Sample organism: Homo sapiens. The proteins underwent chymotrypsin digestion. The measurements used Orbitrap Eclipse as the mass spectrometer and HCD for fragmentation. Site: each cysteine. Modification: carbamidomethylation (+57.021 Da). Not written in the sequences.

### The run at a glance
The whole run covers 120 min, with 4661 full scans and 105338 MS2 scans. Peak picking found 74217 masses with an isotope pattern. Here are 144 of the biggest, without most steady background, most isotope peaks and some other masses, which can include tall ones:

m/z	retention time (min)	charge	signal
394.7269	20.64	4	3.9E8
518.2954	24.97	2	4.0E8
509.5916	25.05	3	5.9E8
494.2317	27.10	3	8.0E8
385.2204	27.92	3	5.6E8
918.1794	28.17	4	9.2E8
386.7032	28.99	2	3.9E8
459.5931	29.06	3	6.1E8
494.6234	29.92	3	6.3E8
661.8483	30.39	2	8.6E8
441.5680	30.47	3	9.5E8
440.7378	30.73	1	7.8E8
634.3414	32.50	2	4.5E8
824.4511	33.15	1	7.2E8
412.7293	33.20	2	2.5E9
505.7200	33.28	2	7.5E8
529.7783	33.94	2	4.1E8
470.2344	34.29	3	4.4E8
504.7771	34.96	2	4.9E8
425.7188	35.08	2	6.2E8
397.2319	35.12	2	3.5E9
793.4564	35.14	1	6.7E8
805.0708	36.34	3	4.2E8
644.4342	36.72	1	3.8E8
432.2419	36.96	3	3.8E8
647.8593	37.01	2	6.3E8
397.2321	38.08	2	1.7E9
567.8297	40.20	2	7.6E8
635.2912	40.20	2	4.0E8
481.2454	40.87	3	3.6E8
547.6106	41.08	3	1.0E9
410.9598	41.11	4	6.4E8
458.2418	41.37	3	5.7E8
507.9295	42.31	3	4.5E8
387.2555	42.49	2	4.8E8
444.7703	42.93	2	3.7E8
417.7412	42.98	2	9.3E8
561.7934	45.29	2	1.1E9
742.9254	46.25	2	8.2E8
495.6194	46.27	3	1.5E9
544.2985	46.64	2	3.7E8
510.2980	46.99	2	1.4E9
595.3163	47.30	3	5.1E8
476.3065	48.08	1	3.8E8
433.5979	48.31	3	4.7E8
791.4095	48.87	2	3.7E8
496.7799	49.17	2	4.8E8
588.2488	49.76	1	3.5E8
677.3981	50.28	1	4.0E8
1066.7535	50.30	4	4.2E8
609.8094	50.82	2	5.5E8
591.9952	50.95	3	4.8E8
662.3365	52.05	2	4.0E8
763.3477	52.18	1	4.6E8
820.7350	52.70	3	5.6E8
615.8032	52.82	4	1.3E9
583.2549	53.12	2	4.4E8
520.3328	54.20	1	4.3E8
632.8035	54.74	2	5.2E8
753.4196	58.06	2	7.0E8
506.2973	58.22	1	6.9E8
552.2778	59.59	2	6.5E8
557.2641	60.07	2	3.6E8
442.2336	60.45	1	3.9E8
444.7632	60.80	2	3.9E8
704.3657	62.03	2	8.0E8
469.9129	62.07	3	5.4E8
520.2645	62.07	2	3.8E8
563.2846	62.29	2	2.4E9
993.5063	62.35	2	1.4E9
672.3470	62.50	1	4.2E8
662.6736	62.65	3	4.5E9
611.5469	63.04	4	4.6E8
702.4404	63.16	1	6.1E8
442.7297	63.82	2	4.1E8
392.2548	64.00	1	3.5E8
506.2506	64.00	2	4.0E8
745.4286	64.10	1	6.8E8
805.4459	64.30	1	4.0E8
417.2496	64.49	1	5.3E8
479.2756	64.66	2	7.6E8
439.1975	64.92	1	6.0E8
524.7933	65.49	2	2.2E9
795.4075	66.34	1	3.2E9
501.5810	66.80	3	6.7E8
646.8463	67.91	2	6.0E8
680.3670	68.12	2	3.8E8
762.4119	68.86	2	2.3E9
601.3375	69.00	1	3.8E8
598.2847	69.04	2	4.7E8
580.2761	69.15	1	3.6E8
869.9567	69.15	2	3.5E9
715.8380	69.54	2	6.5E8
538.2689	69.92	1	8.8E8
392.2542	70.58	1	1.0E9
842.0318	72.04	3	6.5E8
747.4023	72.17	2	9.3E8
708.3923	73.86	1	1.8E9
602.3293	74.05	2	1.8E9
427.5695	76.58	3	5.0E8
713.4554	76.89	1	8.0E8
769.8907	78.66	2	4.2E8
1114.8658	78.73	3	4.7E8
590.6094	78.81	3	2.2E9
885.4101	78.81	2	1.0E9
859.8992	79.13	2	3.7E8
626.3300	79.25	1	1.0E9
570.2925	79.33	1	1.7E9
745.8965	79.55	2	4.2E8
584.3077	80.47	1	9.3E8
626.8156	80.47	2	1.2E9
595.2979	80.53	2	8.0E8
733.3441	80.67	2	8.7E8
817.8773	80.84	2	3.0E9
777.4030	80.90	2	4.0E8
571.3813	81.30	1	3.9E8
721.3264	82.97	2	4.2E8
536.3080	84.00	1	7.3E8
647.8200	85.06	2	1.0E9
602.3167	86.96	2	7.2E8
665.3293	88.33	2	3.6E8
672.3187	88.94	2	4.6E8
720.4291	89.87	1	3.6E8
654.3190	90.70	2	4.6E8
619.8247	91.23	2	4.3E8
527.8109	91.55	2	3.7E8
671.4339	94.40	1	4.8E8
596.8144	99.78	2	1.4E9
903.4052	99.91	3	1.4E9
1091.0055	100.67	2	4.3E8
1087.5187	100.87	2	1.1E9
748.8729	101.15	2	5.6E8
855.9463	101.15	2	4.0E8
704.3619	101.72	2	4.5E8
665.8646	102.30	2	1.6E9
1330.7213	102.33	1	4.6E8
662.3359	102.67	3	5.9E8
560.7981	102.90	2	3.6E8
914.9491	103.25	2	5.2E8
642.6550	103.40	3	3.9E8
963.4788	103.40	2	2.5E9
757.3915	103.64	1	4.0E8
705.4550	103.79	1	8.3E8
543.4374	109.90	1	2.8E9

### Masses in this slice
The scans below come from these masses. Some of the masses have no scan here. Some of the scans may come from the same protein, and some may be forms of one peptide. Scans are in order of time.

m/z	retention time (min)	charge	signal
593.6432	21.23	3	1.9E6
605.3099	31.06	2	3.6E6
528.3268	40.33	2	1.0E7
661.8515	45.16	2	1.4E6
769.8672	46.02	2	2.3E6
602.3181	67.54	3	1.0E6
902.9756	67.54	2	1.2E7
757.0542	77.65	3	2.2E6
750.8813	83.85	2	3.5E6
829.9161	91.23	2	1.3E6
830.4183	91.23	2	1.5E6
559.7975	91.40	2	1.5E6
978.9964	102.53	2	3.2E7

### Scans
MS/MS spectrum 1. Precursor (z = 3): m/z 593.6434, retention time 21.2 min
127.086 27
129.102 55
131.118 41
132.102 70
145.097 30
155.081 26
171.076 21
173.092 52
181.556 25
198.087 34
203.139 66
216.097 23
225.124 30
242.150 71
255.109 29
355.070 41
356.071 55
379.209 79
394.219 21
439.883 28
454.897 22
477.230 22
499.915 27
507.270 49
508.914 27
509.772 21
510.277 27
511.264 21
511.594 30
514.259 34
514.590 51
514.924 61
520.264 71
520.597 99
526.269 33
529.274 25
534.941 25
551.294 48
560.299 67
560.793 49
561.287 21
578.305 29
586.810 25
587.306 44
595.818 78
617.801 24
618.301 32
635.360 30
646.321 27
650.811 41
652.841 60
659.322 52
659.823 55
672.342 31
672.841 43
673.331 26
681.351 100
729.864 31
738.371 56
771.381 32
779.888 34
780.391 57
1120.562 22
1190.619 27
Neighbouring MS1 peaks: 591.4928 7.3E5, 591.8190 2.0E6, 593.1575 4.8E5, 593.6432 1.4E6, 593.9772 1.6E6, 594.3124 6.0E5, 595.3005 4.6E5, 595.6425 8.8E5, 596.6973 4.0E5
Rank 1: LQHGAKPNATTANGNTAL (almost certain)
Protein: Ankyrin-2 (ANK2, Q01484)
Fragment annotation: y1 132.102; y2 203.139; y14++ 672.342; b2 242.150; b3 379.209; b5 507.270; b6 635.360; b10++ 509.772; b11++ 560.299; b12 1190.619; b12++ 595.818; b13++ 652.841; b14++ 681.351; b15++ 738.371; b2-NH3 225.124; b11-H2O++ 551.294; b12-H2O++ 586.810; b12-NH3++ 587.306; b14-NH3++ 672.841; b15-NH3++ 729.864; b16-H2O++ 779.888; b16-NH3++ 780.391; int. AT-CO 145.097; int. AT-H2O 155.081; int. AT 173.092; int. NT-H2O 198.087; int. NT 216.097; int. HGAK 394.219

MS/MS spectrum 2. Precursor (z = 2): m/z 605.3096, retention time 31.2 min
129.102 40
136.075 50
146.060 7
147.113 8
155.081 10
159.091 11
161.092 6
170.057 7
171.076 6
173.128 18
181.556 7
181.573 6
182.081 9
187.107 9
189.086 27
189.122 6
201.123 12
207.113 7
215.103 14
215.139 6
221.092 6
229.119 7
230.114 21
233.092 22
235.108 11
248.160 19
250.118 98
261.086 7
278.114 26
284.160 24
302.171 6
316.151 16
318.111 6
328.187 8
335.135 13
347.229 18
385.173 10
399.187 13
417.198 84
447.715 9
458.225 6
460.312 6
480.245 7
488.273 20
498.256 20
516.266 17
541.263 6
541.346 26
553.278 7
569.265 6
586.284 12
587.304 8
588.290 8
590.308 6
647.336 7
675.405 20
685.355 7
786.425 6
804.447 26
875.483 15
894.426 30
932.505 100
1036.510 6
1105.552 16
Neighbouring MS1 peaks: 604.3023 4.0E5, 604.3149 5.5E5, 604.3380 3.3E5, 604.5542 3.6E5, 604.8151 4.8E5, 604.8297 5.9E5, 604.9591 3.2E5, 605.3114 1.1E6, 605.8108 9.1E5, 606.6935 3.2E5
Rank 1: NYGAETNIVTK (almost certain)
Protein: Ankyrin-2 (ANK2, Q01484)
Fragment annotation: y1 147.113; y2 248.160; y3 347.229; y4 460.312; y6 675.405; y7 804.447; y8 875.483; y9 932.505; b2 278.114; b3 335.135; y1-H2O 129.102; b2-NH3 261.086; b3-NH3 318.111; a2 250.118; int. ETNI 458.225; imm. Y 136.075

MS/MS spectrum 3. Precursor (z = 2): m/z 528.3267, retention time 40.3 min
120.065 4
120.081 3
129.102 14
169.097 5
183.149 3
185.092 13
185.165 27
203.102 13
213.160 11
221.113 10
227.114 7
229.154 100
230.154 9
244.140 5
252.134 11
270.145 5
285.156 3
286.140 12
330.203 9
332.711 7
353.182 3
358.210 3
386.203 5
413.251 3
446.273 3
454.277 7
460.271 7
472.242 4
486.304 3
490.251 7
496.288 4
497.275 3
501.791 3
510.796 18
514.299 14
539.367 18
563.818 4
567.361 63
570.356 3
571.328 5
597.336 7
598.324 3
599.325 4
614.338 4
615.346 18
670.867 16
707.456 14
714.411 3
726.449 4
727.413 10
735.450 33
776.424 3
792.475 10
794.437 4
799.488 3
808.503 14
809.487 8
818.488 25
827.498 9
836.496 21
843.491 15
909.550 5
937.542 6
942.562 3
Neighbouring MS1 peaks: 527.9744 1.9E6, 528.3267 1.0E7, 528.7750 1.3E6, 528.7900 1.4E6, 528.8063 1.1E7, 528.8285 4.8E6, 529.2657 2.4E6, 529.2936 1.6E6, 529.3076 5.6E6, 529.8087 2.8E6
Rank 1: IVTKQGVTPL (almost certain)
Protein: Ankyrin-2 (ANK2, Q01484)
Fragment annotation: y2 229.154; y3 330.203; y8 843.491; y9 942.562; b2 213.160; b5 570.356; b7 726.449; b8 827.498; b8-H2O 809.487; a2 185.165; int. QGV 285.156; int. TKQ 358.210; int. QGVT 386.203; int. KQGV 413.251

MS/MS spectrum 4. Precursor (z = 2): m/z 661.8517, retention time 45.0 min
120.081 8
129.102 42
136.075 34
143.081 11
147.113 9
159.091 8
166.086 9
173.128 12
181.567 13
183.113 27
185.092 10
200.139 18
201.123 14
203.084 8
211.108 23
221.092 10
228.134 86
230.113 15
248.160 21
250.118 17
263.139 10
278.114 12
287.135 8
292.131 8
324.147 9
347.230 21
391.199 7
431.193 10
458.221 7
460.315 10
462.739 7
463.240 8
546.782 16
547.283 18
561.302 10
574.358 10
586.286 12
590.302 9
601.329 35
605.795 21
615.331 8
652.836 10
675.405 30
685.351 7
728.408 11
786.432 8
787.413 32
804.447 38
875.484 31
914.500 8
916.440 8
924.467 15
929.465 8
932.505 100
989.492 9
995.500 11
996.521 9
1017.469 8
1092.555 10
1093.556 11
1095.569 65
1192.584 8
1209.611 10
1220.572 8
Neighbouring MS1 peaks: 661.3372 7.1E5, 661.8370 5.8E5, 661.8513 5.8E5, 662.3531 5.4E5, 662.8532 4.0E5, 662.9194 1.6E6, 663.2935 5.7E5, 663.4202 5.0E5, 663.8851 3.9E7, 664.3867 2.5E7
Compared with scan 2, this peptide measures about 113.08 Da heavier. Recurring here: scan 2's y1, y2, y3, y4, y6, y7, y8 and y9. Moved by the same mass: that scan's b2 to 391.199 (b3 here).
Rank 1: LNYGAETNIVTK (almost certain)
Protein: Ankyrin-2 (ANK2, Q01484)
Fragment annotation: y1 147.113; y2 248.160; y3 347.230; y4 460.315; y5 574.358; y6 675.405; y7 804.447; y8 875.484; y9 932.505; y10 1095.569; y11 1209.611; b2 228.134; b3 391.199; y1-H2O 129.102; y7-H2O 786.432; y9-H2O 914.500; y11-NH3 1192.584; b2-NH3 211.108; b4-NH3 431.193; a2 200.139; int. VT-CO 173.128; int. VT-H2O 183.113; int. VT 201.123; int. YG 221.092; int. NY-CO 250.118; int. NY 278.114; int. YGA 292.131; imm. Y 136.075

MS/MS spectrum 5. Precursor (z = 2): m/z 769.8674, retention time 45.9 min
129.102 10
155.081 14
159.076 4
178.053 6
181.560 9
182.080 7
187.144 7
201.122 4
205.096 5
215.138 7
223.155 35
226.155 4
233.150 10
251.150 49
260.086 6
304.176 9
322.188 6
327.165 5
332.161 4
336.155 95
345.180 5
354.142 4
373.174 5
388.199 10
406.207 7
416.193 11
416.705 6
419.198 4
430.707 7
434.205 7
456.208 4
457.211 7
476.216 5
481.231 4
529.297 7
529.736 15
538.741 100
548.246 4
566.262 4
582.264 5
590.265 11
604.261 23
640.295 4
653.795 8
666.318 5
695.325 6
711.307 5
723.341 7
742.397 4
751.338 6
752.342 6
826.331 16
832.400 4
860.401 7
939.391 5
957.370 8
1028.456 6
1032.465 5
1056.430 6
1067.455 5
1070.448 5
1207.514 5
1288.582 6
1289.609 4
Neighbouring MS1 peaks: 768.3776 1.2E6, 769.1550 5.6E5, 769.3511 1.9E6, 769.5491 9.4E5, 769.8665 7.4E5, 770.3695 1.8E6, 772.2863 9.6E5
Rank 1: HLASQEGHTDMVTL (almost certain)
Protein: Ankyrin-2 (ANK2, Q01484)
Fragment annotation: y2 233.150; y12 1288.582; b2 251.150; b3 322.188; b6 666.318; b7 723.341; b8 860.401; b8++ 430.707; b9++ 481.231; b10++ 538.741; b11 1207.514; b11++ 604.261; b12++ 653.795; y2-H2O 215.138; b3-H2O 304.176; b10-H2O++ 529.736; a2 223.155; int. AS 159.076; int. VT 201.122; int. MVT 332.161; int. HTD 354.142

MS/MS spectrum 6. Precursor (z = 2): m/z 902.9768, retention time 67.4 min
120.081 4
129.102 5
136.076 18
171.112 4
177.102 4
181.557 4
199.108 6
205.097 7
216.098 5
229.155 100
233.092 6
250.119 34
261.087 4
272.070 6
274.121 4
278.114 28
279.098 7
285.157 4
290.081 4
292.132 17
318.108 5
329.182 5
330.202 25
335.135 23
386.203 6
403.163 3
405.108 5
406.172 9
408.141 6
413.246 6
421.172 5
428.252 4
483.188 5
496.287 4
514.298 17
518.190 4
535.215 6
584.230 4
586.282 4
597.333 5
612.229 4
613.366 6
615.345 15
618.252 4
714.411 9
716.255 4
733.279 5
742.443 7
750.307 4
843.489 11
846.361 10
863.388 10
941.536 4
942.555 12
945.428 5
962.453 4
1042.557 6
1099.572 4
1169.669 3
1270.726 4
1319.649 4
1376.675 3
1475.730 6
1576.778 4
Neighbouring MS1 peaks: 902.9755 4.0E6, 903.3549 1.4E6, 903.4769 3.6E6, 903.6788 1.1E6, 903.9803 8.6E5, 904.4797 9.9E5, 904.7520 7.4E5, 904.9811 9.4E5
Relative to scan 2, the neutral mass is about 595.33 Da heavier. Recurring here: scan 2's b2 and b3. Moved by the same mass: scan 2's y1 to 742.443 (y7 here), y2 to 843.489 (y8 here), y3 to 942.555 (y9 here), y6 to 1270.726 (y12 here).
Rank 1: NYGAETNIVTKQGVTPL (almost certain)
Protein: Ankyrin-2 (ANK2, Q01484)
Fragment annotation: y2 229.155; y3 330.202; y7 742.443; y8 843.489; y9 942.555; y11 1169.669; y12 1270.726; b2 278.114; b3 335.135; b4 406.172; b5 535.215; b7 750.307; b8 863.388; b9 962.453; b12 1319.649; b13 1376.675; b14 1475.730; b15 1576.778; y6-NH3 597.333; y8-H2O++ 413.246; b2-NH3 261.087; b3-NH3 318.108; b5-NH3 518.190; b6-H2O 618.252; b7-NH3 733.279; b8-NH3 846.361; b9-NH3 945.428; a2 250.119; int. TP-CO 171.112; int. TP 199.108; int. TN 216.098; int. QGV 285.157; int. TNI 329.182; int. QGVT 386.203; int. YGAE 421.172; int. TNIV 428.252; imm. Y 136.076

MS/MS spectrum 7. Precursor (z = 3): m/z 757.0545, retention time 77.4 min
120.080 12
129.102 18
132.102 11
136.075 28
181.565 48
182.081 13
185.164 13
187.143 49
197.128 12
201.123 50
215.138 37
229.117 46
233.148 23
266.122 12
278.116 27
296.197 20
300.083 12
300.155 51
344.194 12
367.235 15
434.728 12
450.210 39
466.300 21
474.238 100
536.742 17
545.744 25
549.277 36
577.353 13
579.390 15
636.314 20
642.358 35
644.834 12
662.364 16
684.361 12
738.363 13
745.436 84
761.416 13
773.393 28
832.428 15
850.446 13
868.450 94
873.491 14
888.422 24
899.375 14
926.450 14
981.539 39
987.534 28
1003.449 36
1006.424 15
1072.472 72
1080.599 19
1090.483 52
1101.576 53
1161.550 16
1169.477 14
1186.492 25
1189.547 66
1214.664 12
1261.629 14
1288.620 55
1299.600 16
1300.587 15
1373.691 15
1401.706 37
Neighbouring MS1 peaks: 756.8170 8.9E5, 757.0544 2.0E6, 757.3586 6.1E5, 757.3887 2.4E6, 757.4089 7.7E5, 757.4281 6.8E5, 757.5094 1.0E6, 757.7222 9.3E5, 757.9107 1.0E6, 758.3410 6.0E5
Rank 1: LRDSAVMDDSVVIPSHQVSTL (almost certain)
Protein: Ankyrin-2 (ANK2, Q01484)
Fragment annotation: y1 132.102; y2 233.148; y6 684.361; y8 868.450; y8++ 434.728; y9 981.539; y10 1080.599; b6 642.358; b7 773.393; b8 888.422; b9 1003.449; b10 1090.483; b10++ 545.744; b11 1189.547; b12 1288.620; b13 1401.706; y2-H2O 215.138; y8-H2O 850.446; b10-H2O 1072.472; b10-H2O++ 536.742; a11 1161.550; int. PSHQ 450.210; int. PSHQV 549.277

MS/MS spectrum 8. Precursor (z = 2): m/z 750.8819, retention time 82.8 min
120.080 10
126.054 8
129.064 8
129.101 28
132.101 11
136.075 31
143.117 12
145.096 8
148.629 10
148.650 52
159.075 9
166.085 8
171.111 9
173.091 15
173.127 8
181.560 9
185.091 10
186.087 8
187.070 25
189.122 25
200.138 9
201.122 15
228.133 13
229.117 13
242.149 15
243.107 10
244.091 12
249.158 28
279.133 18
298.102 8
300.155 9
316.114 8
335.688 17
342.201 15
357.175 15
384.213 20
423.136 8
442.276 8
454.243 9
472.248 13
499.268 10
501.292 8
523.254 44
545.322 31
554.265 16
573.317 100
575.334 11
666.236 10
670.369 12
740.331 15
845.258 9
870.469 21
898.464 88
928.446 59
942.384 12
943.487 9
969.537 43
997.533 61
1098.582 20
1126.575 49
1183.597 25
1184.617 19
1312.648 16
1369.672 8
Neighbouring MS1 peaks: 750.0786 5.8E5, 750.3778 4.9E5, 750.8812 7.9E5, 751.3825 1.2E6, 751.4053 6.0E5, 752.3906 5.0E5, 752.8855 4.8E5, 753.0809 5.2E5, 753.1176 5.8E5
Rank 1: RLATMPPMVEGEGL (almost certain)
Protein: Ankyrin-2 (ANK2, Q01484)
Fragment annotation: y1 132.101; y2 189.122; y9 928.446; b4 442.276; b5 573.317; b6 670.369; b7++ 384.213; b8 898.464; b9 997.533; b9++ 499.268; b10 1126.575; b11 1183.597; b12 1312.648; b13 1369.672; y2-H2O 171.111; y3-H2O 300.155; y4-H2O 357.175; a5 545.322; a8 870.469; a9 969.537; a10 1098.582; int. AT-CO 145.096; int. EG-CO 159.075; int. AT 173.091; int. EG 187.070; int. VE-CO 201.122; int. VE 229.117; int. GEG 244.091; int. EGE-H2O 298.102; int. EGE 316.114; int. PPMVE 554.265

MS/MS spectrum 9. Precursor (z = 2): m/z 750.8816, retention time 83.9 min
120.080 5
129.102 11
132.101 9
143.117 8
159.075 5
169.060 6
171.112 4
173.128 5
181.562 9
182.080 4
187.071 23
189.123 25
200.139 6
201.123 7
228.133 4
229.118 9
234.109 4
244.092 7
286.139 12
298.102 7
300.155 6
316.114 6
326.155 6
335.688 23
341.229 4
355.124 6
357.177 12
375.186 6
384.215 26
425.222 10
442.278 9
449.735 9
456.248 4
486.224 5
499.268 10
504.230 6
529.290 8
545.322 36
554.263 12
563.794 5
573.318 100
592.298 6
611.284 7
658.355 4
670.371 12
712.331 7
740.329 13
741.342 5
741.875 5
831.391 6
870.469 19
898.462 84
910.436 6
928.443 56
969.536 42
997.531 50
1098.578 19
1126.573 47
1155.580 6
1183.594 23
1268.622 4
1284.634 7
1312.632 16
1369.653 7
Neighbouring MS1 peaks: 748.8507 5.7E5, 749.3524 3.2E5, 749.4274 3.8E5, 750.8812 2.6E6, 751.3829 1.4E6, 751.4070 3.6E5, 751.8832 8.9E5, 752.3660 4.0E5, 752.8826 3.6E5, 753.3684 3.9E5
The same precursor as scan 8. The peaks in common include that scan's b9++, b10, b11, b12, b13, y1, y2 and y9.
Rank 1: RLATMPPMVEGEGL (almost certain)
Protein: Ankyrin-2 (ANK2, Q01484)
Fragment annotation: y1 132.101; y2 189.123; y4 375.186; y5 504.230; y8 831.391; y9 928.443; b3 341.229; b4 442.278; b5 573.318; b6 670.371; b7++ 384.215; b8 898.462; b8++ 449.735; b9 997.531; b9++ 499.268; b10 1126.573; b10++ 563.794; b11 1183.594; b11++ 592.298; b12 1312.632; b13 1369.653; y2-H2O 171.112; y3-H2O 300.155; y4-H2O 357.177; y9-H2O 910.436; a5 545.322; a8 870.469; a9 969.536; a10 1098.578; a12 1284.634; p-H2O++ 741.875; int. EG-CO 159.075; int. EG-H2O 169.060; int. EG 187.071; int. VE-CO 201.123; int. VE 229.118; int. GEG 244.092; int. VEG 286.139; int. EGE-H2O 298.102; int. EGE 316.114; int. MPP 326.155; int. PPMV 425.222; int. PPMVE 554.263; int. PPMVEG 611.284

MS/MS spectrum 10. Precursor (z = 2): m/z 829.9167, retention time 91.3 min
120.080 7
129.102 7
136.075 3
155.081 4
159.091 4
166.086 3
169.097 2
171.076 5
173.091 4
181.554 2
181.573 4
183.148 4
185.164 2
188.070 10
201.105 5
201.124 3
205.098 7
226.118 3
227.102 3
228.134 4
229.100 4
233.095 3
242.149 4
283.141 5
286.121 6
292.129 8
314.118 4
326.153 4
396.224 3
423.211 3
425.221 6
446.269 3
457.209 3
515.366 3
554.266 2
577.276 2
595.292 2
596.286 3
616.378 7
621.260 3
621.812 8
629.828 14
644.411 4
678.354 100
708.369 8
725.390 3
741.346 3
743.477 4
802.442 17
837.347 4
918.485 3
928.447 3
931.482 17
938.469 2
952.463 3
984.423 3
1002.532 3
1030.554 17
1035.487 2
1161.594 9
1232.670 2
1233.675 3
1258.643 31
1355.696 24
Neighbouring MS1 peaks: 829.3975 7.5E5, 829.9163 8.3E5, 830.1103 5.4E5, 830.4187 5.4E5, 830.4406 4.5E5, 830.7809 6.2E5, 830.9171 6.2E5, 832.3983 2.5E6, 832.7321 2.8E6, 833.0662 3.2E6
Rank 1: ATMPPMVEGEGLASRL (almost certain)
Protein: Ankyrin-2 (ANK2, Q01484)
Fragment annotation: y4 446.269; y6 616.378; y8 802.442; y9 931.482; y10 1030.554; y11 1161.594; y12 1258.643; y12++ 629.828; y13 1355.696; y13++ 678.354; b2 173.091; b2-H2O 155.081; b3-H2O 286.121; int. MP-CO 201.105; int. MP 229.100; int. TM 233.095; int. GLA 242.149; int. MPP 326.153; int. PPMV 425.221; int. PMVE 457.209; int. PPMVE 554.266

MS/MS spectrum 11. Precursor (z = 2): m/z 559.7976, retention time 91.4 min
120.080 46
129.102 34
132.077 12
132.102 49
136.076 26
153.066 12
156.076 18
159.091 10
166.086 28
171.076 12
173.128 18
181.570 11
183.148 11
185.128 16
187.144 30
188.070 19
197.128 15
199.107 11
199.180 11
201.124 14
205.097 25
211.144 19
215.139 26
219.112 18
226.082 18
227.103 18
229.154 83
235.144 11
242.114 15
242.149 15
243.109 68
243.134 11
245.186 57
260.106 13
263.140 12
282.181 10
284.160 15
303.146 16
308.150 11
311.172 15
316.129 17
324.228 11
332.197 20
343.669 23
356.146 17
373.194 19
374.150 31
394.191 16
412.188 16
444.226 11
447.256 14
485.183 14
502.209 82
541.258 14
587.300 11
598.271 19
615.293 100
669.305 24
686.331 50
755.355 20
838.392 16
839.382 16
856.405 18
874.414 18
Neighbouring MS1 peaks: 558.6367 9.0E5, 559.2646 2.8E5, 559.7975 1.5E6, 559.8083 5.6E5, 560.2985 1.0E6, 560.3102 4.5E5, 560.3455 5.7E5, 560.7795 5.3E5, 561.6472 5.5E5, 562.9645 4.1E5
Rank 1: NQMQIASTLL (almost certain)
Protein: Ankyrin-2 (ANK2, Q01484)
Fragment annotation: y1 132.102; y2 245.186; b2 243.109; b3 374.150; b4 502.209; b5 615.293; b6 686.331; b8 874.414; b2-NH3 226.082; b4-NH3 485.183; b5-NH3 598.271; b6-NH3 669.305; b7-H2O 755.355; b8-H2O 856.405; a5 587.300; int. MQI 373.194; int. MQIA 444.226

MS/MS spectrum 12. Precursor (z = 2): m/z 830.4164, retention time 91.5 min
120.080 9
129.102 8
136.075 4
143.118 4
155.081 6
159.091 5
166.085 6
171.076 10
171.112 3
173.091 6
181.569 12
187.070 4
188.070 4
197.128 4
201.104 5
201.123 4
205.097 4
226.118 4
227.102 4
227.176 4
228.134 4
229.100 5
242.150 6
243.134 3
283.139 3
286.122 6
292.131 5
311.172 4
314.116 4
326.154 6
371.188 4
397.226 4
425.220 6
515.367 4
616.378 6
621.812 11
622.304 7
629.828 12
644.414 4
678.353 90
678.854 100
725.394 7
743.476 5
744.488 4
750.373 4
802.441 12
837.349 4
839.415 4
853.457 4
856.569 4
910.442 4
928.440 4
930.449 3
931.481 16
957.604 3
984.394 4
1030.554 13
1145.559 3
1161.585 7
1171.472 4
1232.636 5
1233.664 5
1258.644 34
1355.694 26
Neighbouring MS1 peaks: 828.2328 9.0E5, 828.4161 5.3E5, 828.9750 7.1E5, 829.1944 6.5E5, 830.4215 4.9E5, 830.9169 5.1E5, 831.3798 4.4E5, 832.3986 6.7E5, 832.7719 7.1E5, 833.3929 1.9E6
Rank 1: ATMPPMVEGEGLASRL via the M+1 peak (almost certain)
Protein: Ankyrin-2 (ANK2, Q01484)
Fragment annotation: y6 616.378; y8 802.441; y9 931.481; y10 1030.554; y11 1161.585; y12 1258.644; y12++ 629.828; y13 1355.694; y13++ 678.353; b2 173.091; b2-H2O 155.081; b3-H2O 286.122; int. GL-CO 143.118; int. GL 171.112; int. EG 187.070; int. MP-CO 201.104; int. MP 229.100; int. GLA 242.150; int. MPP 326.154; int. PPMV 425.220; y13++ 13C 678.854

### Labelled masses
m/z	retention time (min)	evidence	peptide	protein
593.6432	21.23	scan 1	LQHGAKPNATTANGNTAL	ANK2
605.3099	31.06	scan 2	NYGAETNIVTK	ANK2
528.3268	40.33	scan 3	IVTKQGVTPL	ANK2
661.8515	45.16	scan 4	LNYGAETNIVTK	ANK2
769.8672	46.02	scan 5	HLASQEGHTDMVTL	ANK2
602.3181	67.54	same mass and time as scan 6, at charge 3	NYGAETNIVTKQGVTPL	ANK2
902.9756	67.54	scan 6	NYGAETNIVTKQGVTPL	ANK2
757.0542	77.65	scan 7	LRDSAVMDDSVVIPSHQVSTL	ANK2
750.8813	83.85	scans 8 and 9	RLATMPPMVEGEGL	ANK2
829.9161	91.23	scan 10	ATMPPMVEGEGLASRL	ANK2
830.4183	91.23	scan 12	ATMPPMVEGEGLASRL via the M+1 peak	ANK2
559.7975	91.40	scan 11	NQMQIASTLL	ANK2
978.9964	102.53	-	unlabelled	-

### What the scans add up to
- Scans 1, 2, 3, 4, 5, 6, 7, 8, 9, 10, 11 and 12: 10 peptides of Ankyrin-2 (ANK2, Q01484). These scans cover residues 640-680, 781-798, 916-936 and 1013-1030 of its 3957 residues.